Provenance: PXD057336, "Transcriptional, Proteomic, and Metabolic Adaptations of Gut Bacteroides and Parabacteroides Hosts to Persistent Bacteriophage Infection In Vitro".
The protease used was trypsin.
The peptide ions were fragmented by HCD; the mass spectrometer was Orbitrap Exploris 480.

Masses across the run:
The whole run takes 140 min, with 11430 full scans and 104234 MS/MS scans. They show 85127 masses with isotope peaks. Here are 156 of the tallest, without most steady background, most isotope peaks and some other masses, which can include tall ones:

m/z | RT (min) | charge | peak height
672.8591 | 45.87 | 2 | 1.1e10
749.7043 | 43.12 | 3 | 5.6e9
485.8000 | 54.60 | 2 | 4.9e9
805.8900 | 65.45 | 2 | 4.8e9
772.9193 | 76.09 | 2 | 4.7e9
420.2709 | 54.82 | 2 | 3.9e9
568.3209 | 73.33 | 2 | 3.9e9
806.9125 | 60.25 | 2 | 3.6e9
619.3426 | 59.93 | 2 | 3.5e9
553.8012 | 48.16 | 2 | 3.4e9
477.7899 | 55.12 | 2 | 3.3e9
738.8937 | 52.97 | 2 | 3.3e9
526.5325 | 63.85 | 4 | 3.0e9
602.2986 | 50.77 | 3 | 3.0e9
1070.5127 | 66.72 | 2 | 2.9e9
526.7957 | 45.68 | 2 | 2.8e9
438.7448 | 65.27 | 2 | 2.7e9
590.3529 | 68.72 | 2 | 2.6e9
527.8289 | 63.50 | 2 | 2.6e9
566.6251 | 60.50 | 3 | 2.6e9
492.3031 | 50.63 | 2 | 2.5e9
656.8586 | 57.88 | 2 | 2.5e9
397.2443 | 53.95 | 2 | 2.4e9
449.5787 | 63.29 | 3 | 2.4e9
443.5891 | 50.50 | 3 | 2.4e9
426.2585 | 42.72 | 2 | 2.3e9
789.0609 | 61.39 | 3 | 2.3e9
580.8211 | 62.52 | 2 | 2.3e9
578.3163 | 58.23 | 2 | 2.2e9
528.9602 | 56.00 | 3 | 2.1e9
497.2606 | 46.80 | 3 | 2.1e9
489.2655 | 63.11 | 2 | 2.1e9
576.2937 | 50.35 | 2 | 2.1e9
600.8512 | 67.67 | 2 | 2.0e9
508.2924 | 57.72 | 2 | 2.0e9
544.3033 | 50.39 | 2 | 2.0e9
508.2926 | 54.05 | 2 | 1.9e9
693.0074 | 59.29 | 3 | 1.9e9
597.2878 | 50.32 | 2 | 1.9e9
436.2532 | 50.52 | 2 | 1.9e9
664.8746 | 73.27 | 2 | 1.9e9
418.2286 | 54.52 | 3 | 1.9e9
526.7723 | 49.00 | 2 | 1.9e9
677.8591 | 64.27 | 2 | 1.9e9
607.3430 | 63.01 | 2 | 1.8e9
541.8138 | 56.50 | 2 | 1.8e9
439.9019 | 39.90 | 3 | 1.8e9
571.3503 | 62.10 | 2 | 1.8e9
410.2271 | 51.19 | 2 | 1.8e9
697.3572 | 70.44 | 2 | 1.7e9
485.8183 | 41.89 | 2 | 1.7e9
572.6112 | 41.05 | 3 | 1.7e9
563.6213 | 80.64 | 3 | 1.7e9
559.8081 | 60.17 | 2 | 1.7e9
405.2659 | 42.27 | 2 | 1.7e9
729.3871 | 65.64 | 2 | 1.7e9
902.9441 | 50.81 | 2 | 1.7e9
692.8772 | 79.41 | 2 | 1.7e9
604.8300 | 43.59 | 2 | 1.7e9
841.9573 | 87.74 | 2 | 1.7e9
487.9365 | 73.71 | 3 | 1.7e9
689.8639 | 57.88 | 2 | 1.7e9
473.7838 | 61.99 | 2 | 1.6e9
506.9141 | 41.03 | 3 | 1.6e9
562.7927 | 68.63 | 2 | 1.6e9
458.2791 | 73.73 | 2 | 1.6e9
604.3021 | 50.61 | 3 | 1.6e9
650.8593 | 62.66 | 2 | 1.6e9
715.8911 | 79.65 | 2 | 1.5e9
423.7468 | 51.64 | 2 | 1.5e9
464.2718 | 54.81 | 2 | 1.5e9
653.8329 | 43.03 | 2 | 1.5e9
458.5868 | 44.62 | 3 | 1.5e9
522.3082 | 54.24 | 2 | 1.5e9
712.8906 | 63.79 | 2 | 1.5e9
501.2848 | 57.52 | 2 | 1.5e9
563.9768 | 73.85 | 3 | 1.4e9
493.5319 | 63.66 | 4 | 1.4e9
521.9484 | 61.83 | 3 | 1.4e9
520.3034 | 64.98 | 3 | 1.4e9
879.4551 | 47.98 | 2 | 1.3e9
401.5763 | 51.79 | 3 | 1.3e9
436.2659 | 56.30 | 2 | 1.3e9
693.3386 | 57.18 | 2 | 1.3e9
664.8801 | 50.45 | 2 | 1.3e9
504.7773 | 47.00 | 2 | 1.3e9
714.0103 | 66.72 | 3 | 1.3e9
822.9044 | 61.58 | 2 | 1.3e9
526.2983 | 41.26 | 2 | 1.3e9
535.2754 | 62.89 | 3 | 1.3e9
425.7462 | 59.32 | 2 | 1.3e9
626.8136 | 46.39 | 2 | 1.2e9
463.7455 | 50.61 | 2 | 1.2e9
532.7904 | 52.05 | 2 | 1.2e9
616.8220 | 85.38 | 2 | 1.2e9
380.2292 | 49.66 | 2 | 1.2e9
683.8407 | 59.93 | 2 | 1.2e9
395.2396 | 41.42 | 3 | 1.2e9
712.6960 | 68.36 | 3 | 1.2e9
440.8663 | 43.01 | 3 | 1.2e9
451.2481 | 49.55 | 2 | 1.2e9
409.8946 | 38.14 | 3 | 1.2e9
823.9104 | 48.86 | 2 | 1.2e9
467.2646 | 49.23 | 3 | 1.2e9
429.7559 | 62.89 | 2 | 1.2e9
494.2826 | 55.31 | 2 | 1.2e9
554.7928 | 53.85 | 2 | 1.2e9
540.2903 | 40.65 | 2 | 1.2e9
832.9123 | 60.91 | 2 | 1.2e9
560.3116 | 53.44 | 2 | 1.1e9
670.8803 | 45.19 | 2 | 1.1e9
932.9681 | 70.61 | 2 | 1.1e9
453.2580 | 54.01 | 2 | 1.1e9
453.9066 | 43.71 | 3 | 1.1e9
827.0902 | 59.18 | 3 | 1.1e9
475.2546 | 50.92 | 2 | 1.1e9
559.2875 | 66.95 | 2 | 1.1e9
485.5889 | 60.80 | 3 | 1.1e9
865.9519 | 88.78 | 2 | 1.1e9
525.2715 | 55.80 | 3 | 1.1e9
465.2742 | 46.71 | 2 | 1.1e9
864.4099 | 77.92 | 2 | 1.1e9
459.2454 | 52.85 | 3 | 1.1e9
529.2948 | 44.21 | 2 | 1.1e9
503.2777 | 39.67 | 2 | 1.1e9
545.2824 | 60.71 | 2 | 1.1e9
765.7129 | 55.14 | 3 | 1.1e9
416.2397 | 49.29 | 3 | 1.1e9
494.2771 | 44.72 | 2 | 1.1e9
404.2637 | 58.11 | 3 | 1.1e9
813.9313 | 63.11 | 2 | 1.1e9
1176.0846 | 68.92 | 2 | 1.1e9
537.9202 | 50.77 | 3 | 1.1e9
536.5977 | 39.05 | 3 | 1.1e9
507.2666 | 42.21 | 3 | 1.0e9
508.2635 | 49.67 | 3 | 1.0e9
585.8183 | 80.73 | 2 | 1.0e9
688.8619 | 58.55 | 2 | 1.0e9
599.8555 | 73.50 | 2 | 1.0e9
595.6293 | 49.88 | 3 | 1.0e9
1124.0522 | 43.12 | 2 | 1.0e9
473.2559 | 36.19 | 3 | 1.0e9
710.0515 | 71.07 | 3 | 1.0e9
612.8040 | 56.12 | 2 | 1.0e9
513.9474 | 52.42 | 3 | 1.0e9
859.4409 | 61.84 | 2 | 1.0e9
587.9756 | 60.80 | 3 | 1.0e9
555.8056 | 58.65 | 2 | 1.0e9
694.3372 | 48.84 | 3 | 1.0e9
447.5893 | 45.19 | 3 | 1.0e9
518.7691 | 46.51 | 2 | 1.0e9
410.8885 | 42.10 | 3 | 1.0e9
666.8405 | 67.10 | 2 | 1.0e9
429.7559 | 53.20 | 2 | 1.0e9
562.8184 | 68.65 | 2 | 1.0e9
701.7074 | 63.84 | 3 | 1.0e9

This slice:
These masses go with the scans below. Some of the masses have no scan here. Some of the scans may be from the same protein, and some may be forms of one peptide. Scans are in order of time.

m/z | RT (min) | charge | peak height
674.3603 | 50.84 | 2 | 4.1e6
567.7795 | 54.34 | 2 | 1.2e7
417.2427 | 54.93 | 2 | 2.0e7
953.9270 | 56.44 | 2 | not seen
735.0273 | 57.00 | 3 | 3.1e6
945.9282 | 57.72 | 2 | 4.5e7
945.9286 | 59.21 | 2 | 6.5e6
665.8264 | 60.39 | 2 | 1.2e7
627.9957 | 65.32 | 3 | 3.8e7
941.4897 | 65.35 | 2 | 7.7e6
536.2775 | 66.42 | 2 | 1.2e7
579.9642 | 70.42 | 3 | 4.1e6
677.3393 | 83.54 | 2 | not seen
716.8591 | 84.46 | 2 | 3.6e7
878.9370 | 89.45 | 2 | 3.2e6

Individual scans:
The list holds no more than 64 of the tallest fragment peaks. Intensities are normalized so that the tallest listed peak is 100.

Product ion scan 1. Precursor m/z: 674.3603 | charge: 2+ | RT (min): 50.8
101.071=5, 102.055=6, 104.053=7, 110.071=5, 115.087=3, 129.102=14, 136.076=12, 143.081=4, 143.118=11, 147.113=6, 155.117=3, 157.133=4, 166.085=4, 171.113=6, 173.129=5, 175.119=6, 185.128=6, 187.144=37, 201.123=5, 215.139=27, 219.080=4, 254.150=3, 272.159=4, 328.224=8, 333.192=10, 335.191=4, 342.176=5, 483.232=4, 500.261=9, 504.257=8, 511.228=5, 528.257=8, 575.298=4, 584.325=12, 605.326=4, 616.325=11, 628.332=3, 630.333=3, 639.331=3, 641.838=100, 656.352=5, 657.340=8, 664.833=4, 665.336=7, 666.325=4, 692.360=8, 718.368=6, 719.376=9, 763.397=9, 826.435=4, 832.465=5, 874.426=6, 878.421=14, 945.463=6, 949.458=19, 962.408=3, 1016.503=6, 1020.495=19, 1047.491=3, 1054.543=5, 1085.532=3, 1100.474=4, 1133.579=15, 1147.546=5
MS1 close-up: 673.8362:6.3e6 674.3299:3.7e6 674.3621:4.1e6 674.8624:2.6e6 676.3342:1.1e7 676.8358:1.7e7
Sequence: TILAADASGNVSTK - 99%
Ions assigned: a2 187.144, b2 215.139, y10 949.458, y11 1020.495, y12 1133.579, y1-H2O 129.102, y9 878.421, y8 763.397, y7 692.360, b3 328.224, y1 147.113, y6 605.326, y3 335.191

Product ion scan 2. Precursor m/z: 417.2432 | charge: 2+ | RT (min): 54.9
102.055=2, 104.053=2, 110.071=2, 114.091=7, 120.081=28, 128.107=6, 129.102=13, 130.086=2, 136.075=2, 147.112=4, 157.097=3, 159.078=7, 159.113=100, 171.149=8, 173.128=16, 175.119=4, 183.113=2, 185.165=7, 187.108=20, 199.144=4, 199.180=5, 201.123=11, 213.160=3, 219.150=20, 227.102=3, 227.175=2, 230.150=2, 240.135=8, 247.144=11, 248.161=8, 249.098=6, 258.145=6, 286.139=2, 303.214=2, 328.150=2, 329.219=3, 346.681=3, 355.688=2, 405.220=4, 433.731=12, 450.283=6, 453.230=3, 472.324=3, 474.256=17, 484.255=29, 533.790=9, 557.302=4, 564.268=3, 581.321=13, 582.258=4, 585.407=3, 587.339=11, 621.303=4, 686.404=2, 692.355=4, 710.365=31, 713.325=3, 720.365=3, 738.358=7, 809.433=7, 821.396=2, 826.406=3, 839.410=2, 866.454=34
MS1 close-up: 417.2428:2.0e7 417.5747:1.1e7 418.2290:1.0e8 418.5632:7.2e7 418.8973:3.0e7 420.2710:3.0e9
Sequence: FVIPETK - 99%
Ions assigned: F immonium 120.081, a2 219.150, y4 474.256, y1-H2O 129.102, b2 247.144, y5 587.339, y2 248.161, y1 147.112, y2-H2O 230.150, E immonium 102.055, y6 686.404, y1-NH3 130.086
Likely co-fragmented peptide: SVVTGVEMFRK (3+), giving b2 187.108, y2 303.214, y3 450.283, y4 581.321, y5 710.365, y6 809.433, y7 866.454

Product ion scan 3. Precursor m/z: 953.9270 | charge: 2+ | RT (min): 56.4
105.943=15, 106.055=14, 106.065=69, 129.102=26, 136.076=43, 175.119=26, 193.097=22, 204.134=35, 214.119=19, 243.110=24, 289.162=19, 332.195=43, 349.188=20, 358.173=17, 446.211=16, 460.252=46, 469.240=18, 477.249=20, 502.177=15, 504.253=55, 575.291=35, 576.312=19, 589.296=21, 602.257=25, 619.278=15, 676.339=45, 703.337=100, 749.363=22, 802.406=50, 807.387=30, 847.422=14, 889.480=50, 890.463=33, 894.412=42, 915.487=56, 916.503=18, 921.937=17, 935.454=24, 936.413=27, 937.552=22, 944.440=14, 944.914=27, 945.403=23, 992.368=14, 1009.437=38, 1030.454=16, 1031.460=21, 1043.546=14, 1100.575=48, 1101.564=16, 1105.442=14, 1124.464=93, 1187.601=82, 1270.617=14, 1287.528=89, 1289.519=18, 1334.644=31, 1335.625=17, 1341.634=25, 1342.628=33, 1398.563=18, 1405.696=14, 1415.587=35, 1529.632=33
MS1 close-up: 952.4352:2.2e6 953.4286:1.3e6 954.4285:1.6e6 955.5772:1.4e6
Sequence: VDGDDAM[Oxidation]SGQLVNEGAGAGK - 99%
Ions assigned: y8 703.337, y13 1187.601, y10 915.487, y9 802.406, y12 1100.575, y6 460.252, y4 332.195, y2 204.134, y14 1334.644, precursor-H2O²⁺ 944.914, y1-H2O 129.102, precursor-NH3²⁺ 945.403, y7 589.296, b5 502.177, b10 992.368, y15 1405.696, y11 1043.546, b11 1105.442

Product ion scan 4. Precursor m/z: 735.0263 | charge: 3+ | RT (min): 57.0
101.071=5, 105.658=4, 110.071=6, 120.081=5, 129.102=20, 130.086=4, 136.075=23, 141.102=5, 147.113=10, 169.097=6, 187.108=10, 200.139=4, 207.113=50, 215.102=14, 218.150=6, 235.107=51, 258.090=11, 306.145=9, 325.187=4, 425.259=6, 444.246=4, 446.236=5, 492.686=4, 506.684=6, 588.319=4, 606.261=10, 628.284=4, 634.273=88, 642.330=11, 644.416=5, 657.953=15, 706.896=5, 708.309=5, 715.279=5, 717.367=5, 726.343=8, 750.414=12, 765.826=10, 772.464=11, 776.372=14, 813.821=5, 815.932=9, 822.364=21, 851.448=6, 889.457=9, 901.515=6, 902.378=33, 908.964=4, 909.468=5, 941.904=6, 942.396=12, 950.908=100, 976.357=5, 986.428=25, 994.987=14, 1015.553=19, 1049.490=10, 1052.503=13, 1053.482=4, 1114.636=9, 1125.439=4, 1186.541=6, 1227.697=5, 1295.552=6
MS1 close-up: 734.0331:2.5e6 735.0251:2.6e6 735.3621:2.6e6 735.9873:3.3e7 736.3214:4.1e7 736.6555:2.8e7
Sequence: VDGDDAMSGQLVNEGAGAGKIAK - 99%
Ions assigned: y1-H2O 129.102, y11 1015.553, b2 215.102, y21²⁺ 994.987, y22²⁺ 1052.503, y16²⁺ 750.414, y9 772.464, y1 147.113, a2 187.108, y17²⁺ 815.932, y12 1114.636, y18²⁺ 851.448, y2 218.150, y10 901.515, y19²⁺ M+1 909.468, b10 976.357, y15²⁺ 706.896, y7 644.416, y13 1227.697, Q immonium 101.071, y2-H2O 200.139, y19²⁺ 908.964, y1-NH3 130.086
Likely co-fragmented peptide: AYAPC[Carbamidomethyl]IDNDHC[Carbamidomethyl]LGIC[Carbamidomethyl]GNQK (3+), giving b2 235.107, b3 306.145, y4 446.236, y7 776.372, y8 889.457, y9 1049.490, y10 1186.541

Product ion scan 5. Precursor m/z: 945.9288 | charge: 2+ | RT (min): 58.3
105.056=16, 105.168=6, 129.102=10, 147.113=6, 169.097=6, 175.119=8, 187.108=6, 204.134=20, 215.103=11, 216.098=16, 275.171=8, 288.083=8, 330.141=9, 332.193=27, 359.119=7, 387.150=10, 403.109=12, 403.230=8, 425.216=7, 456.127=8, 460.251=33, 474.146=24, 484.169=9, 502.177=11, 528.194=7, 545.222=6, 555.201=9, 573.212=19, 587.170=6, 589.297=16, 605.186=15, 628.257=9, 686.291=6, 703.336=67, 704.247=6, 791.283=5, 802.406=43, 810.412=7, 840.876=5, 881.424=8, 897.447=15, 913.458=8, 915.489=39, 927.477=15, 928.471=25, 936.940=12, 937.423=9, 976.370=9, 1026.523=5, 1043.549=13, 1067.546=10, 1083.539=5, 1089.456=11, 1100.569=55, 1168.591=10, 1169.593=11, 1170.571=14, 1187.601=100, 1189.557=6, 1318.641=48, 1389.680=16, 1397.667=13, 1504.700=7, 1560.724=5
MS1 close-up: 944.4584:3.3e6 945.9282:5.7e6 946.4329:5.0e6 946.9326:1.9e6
Compared with scan 3, this peptide measures about 16.00 Da lighter. Shared peaks include that scan's y6, y7, y8, y9, y10, y11, y12 and y13. Shifted by that mass: scan 3's b10 to 976.370, b11 to 1089.456, y14 to 1318.641, y15 to 1389.680.
Sequence: VDGDDAMSGQLVNEGAGAGK - 99%
Ions assigned: y13 1187.601, y8 703.336, y12 1100.569, y14 1318.641, y9 802.406, y10 915.489, y6 460.251, y4 332.193, y2 204.134, b6 573.212, y7 589.297, y15 1389.680, y13-NH3 1170.571, y11 1043.549, int(DGDD) 403.109, y13-H2O 1169.593, b11 1089.456, b2 215.103, b5 502.177, y1-H2O 129.102, b4 387.150, b5-H2O 484.169, precursor-NH3²⁺ 937.423, b6-H2O 555.201, b10 976.370, y3 275.171, y5 403.230, int(DGD) 288.083, y16 1504.700, int(GDDA) 359.119, y1 147.113, a6 545.222, a2 187.108, y12-NH3 1083.539, y11-NH3 1026.523, b8 791.283

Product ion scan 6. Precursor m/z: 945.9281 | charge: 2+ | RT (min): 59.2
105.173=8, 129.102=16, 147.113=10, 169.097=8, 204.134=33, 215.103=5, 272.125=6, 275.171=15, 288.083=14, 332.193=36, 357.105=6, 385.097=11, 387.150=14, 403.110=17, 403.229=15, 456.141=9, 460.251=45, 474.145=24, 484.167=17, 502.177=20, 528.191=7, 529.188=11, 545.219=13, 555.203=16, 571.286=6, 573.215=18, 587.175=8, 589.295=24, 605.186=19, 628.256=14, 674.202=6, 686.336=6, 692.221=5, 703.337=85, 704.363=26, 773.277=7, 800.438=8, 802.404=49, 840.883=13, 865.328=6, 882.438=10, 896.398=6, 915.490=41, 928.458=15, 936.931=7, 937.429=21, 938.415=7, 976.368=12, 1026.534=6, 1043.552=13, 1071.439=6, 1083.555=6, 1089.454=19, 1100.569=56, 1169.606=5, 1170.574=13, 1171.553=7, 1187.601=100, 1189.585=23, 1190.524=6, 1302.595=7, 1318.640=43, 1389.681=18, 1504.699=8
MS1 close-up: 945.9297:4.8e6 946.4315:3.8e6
The same precursor as scan 5. The peaks in common include that scan's y9, y10, y11, y12, y13, y14, y15 and y16.
Sequence: VDGDDAMSGQLVNEGAGAGK - 99%
Ions assigned: y13 1187.601, y8 703.337, y12 1100.569, y9 802.404, y6 460.251, y14 1318.640, y10 915.490, y4 332.193, y2 204.134, y7 589.295, b5 502.177, b11 1089.454, b6 573.215, y15 1389.681, b5-H2O 484.167, int(DGDD) 403.110, y1-H2O 129.102, b6-H2O 555.203, y3 275.171, y5 403.229, b4 387.150, int(DGD) 288.083, y13-NH3 1170.574, y11 1043.552, a6 545.219, b10 976.368, y1 147.113, y16 1504.699, precursor-H2O²⁺ 936.931, b8-H2O 773.277, y19²⁺ 896.398, b11-H2O 1071.439, y15-H2O²⁺ 686.336, y7-H2O 571.286, b3 272.125, b2 215.103

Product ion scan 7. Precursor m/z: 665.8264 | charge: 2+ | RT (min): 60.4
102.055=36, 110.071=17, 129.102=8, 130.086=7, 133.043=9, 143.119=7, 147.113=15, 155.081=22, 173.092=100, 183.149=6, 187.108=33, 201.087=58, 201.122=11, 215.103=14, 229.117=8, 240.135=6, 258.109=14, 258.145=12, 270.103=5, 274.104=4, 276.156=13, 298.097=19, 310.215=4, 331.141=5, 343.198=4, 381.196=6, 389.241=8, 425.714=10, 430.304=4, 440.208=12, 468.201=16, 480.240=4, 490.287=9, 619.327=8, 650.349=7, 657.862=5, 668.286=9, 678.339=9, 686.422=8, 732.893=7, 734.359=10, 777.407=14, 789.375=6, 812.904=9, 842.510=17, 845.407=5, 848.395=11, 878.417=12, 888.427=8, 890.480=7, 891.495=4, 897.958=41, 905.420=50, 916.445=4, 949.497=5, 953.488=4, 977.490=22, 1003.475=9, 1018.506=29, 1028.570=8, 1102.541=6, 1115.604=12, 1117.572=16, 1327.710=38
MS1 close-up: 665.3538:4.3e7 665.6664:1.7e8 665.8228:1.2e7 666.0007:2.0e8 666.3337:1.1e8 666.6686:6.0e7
Sequence: EVVSAVESYYGK - 90%
Ions assigned: a1 102.055, y2-NH3 187.108, y1 147.113, a2 201.122, y9 1003.475, y1-H2O 129.102, b2 229.117, y1-NH3 130.086, y10 1102.541, y7 845.407, y8 916.445
Likely co-fragmented peptide: DVSGEGVQQGLLK (2+), giving b2 215.103, y4 430.304, y6 686.422, y8 842.510, y10 1028.570, y11 1115.604

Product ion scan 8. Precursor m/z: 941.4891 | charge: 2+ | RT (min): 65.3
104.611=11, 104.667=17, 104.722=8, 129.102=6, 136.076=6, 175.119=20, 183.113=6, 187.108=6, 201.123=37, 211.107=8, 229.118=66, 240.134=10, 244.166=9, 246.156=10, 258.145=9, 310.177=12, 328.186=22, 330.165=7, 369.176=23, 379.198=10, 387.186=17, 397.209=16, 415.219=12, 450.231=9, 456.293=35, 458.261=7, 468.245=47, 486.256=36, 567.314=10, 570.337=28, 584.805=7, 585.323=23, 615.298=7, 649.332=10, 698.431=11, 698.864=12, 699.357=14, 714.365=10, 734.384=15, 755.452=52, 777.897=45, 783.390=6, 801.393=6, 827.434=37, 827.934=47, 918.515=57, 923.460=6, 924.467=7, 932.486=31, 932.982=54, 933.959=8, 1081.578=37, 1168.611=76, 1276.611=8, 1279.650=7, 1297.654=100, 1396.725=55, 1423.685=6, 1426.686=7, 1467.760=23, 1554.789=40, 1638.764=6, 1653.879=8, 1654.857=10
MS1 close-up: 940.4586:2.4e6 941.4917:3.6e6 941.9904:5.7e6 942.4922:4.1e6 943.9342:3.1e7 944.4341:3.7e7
Against scan 7, the neutral mass is about 551.33 Da heavier. Recurring here: that scan's b2. Moved by the same mass: scan 7's y1 to 698.431 (y6 here), y7 to 1396.725 (y12 here), y8 to 1467.760 (y13 here), y9 to 1554.789 (y14 here).
Sequence: EVVSAVESYYGKNPIAR - 99%
Ions assigned: y11 1297.654, y10 1168.611, b2 229.118, y8 918.515, y12 1396.725, precursor-NH3²⁺ 932.982, y7 755.452, b5-H2O 468.245, y15²⁺ M+1 827.934, y14²⁺ 777.897, y14 1554.789, a2 201.123, y15²⁺ 827.434, y9 1081.578, b5 486.256, y4 456.293, precursor-H2O²⁺ 932.486, y5 570.337, y13 1467.760, b6 585.323, b3 328.186, y1 175.119, int(SAVE) 387.186, b4-H2O 397.209, y13²⁺ 734.384, y12²⁺ 698.864, b4 415.219, b3-H2O 310.177, y6 698.431, b7 714.365, y11²⁺ 649.332, int(VSA-H2O) 240.134, b6-H2O 567.314, y2 246.156, int(VSA) 258.145, b2-H2O 211.107, b13 1426.686, y11-H2O 1279.650, a5 458.261, y10²⁺ 584.805, b8 801.393, int(VS) 187.108, Y immonium 136.076, b8-H2O 783.390

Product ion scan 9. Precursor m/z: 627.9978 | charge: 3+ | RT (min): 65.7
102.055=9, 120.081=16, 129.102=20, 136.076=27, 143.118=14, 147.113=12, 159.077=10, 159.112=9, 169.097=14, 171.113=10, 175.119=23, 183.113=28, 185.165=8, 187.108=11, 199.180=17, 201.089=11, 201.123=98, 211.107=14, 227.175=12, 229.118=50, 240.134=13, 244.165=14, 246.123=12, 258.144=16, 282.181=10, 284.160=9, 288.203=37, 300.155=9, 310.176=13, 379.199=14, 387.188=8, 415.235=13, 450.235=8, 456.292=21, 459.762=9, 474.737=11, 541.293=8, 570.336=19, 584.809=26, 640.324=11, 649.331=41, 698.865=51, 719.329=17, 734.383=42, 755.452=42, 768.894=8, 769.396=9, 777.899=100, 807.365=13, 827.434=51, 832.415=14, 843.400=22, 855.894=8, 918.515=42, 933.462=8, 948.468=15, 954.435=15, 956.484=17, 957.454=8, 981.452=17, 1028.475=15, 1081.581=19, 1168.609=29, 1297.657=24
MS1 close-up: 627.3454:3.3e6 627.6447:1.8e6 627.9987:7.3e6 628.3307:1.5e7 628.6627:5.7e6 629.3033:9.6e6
Same neutral mass as scan 8, at another charge and at about the same time. Recurring here: scan 8's y10, y10²⁺, y11, y11²⁺, y12²⁺, y13²⁺, y14²⁺ and y15²⁺.
Sequence: EVVSAVESYYGKNPIAR - 99%
Ions assigned: y14²⁺ 777.899, a2 201.123, y15²⁺ 827.434, y12²⁺ 698.865, b2 229.118, y8 918.515, y7 755.452, y13²⁺ 734.383, y11²⁺ 649.331, y10 1168.609, Y immonium 136.076, y10²⁺ 584.809, y11 1297.657, y1 175.119, y4 456.292, y9 1081.581, y5 570.336, int(VSA) 258.144, int(AV-CO) 143.118, int(VS-H2O) 169.097, b2-H2O 211.107, b3-H2O 310.176, int(VSA-H2O) 240.134, int(VS) 187.108, y11-H2O²⁺ 640.324, int(AV) 171.113, int(SA) 159.077, int(PIA) 282.181, y8²⁺ 459.762, a1 102.055, y14-H2O²⁺ M+1 769.396, int(AVE) 300.155, int(VS-CO) 159.112, y14-H2O²⁺ 768.894, int(SAVE) 387.188, y9²⁺ 541.293

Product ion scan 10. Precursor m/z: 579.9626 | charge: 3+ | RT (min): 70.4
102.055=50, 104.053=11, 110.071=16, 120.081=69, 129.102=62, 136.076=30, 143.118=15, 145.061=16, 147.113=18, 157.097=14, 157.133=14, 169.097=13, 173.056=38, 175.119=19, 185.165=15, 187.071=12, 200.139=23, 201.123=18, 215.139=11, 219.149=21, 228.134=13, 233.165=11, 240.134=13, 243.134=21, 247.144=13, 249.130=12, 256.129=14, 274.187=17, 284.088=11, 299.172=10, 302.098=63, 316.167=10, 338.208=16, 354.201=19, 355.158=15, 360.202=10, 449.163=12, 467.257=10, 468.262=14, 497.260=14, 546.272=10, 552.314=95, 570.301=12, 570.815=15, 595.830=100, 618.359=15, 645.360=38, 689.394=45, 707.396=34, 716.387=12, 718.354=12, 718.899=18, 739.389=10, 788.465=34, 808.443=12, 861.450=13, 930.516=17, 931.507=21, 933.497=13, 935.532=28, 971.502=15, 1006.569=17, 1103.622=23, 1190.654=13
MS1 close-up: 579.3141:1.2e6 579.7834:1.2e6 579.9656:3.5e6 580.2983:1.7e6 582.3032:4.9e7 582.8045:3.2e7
Sequence: DGEFVSPAFVASKEVR - 99%
Ions assigned: y11²⁺ 595.830, y10²⁺ 552.314, F immonium 120.081, b3 302.098, E immonium 102.055, y6 689.394, y12²⁺ 645.360, b2 173.056, y7 788.465, y8 935.532, y10 1103.622, int(FV-CO) 219.149, y1 175.119, y13²⁺ 718.899, y2 274.187, y9 1006.569, a2 145.061, y5 618.359, int(SPA) 256.129, int(FV) 247.144, y11 1190.654, int(PA) 169.097, b4 449.163, int(GE) 187.071, b3-H2O 284.088, int(PAF) 316.167

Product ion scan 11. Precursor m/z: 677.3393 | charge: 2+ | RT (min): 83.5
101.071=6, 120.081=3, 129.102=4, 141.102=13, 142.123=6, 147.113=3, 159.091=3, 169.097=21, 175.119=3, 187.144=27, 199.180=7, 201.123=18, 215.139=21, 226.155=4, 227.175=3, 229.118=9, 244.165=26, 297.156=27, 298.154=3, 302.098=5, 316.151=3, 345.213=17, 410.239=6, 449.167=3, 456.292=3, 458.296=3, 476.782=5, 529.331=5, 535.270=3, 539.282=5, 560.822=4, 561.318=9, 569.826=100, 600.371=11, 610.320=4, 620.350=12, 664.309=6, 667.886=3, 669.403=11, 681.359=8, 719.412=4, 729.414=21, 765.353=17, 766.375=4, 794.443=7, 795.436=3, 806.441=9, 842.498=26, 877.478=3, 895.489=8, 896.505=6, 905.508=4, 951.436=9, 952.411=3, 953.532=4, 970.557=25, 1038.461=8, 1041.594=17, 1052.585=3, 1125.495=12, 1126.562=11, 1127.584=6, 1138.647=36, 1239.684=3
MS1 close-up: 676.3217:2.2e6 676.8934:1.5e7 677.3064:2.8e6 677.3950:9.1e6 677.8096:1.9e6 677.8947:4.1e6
Relative to scan 10, this peptide measures about 384.20 Da lighter. Recurring here: that scan's b3 and b4. Moved by the same mass: scan 10's y10 to 719.412 (y7 here), y11 to 806.441 (y8 here).
Sequence: DGEFVSPAFVASK - 90%
Ions assigned: y8 806.441, b3 302.098, y9 905.508, y7 719.412, y1-H2O 129.102, y10 1052.585, y1 147.113, F immonium 120.081, b4 449.167
Likely co-fragmented peptide: ITPAQLEAAITPK (2+), giving b2 215.139, y2 244.165, y3 345.213, y4 458.296, y5 529.331, y6 600.371, y7 729.414, y8 842.498, b9 895.489, y9 970.557, y10 1041.594, y11 1138.647

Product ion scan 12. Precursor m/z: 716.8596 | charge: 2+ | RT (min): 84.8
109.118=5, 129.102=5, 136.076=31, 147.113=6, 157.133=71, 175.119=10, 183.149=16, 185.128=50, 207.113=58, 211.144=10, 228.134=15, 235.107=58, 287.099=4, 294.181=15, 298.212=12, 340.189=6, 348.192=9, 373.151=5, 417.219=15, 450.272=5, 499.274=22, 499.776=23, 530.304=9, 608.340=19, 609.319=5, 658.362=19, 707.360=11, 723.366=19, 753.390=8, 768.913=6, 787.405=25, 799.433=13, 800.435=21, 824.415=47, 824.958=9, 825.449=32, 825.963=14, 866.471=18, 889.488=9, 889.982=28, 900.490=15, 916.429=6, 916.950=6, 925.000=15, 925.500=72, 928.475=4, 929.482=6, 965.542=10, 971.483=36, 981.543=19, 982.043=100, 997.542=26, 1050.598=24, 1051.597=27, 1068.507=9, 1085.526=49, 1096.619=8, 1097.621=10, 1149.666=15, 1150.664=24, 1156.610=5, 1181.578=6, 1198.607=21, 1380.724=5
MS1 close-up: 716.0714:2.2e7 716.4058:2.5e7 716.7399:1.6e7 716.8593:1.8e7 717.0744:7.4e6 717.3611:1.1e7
Sequence: AYLNFTDGTGVFK - 99%
Ions assigned: b2 235.107, a2 207.113, y10 1085.526, y8 824.415, y9 971.483, Y immonium 136.076, y11 1198.607, y6 608.340, y7 723.366, y2 294.181, y10-NH3 1068.507, b3 348.192, y1 147.113, y11-NH3 1181.578, y4 450.272, y1-H2O 129.102
Likely co-fragmented peptide: AILAEIRPADVPLEQLNQR (3+), giving y1 175.119, b2 185.128, b3 298.212, y3 417.219, y4 530.304, y5 658.362, y6 787.405, y7 900.490, y8 997.542, b10 1050.598, b11 1149.666

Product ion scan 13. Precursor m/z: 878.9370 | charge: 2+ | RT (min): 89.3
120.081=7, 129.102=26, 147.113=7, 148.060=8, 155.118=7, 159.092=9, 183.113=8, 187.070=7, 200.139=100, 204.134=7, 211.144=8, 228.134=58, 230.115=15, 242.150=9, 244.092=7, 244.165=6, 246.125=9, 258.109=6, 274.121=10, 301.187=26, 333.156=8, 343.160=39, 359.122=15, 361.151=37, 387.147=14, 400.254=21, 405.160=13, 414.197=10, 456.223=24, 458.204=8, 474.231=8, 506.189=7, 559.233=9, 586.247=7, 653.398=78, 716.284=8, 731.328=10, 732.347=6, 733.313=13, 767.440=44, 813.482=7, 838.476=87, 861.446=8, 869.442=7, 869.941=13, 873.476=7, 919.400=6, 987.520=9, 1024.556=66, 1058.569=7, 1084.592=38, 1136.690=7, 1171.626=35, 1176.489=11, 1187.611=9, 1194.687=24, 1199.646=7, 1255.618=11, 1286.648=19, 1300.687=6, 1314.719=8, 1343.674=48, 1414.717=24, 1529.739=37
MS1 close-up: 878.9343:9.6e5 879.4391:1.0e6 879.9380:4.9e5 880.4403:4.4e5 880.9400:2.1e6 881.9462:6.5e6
Sequence: NIDAGDFWANPGVVGPK - 99%
Ions assigned: a2 200.139, y9 838.476, y7 653.398, y10 1024.556, b2 228.134, y13 1343.674, y8 767.440, b3 343.160, y15 1529.739, y11 1171.626, y3 301.187, y1-H2O 129.102, y14 1414.717, y4 400.254, y12 1286.648, int(DAGD) 359.122, b7 733.313, b4 414.197, W immonium 159.092, b7-NH3 716.284, F immonium 120.081, b6 586.247, y1 147.113, int(DAG) 244.092, int(DA) 187.070, y2 244.165, b8 919.400

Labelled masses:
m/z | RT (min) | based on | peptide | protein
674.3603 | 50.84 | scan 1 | TILAADASGNVSTK | DUF5115 domain-containing protein (A0AAQ0LT62)
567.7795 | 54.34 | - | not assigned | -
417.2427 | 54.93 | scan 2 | FVIPETK | DUF5115 domain-containing protein (A0AAQ0LT62)
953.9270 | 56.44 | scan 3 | VDGDDAM[Oxidation]SGQLVNEGAGAGK | DUF5115 domain-containing protein (A0AAQ0LT62)
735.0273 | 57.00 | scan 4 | VDGDDAMSGQLVNEGAGAGKIAK | DUF5115 domain-containing protein (A0AAQ0LT62)
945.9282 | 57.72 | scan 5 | VDGDDAMSGQLVNEGAGAGK | DUF5115 domain-containing protein (A0AAQ0LT62)
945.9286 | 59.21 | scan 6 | VDGDDAMSGQLVNEGAGAGK | DUF5115 domain-containing protein (A0AAQ0LT62)
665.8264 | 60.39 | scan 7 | EVVSAVESYYGK | DUF5115 domain-containing protein (A0AAQ0LT62)
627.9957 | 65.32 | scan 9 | EVVSAVESYYGKNPIAR | DUF5115 domain-containing protein (A0AAQ0LT62)
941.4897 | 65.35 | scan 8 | EVVSAVESYYGKNPIAR | DUF5115 domain-containing protein (A0AAQ0LT62)
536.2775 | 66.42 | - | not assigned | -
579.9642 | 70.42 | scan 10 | DGEFVSPAFVASKEVR | DUF5115 domain-containing protein (A0AAQ0LT62)
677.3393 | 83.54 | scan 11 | DGEFVSPAFVASK | DUF5115 domain-containing protein (A0AAQ0LT62)
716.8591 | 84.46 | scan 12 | AYLNFTDGTGVFK | DUF5115 domain-containing protein (A0AAQ0LT62)
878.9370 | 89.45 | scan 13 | NIDAGDFWANPGVVGPK | DUF5115 domain-containing protein (A0AAQ0LT62)

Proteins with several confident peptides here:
- Scans 1, 2, 3, 4, 5, 6, 7, 8, 9, 10, 11, 12 and 13: 10 peptides of DUF5115 domain-containing protein (DWX27_10560, A0AAQ0LT62, Bacteroides intestinalis). These scans cover residues 95-125, 214-253, 395-417 and 459-471 of its 471 residues.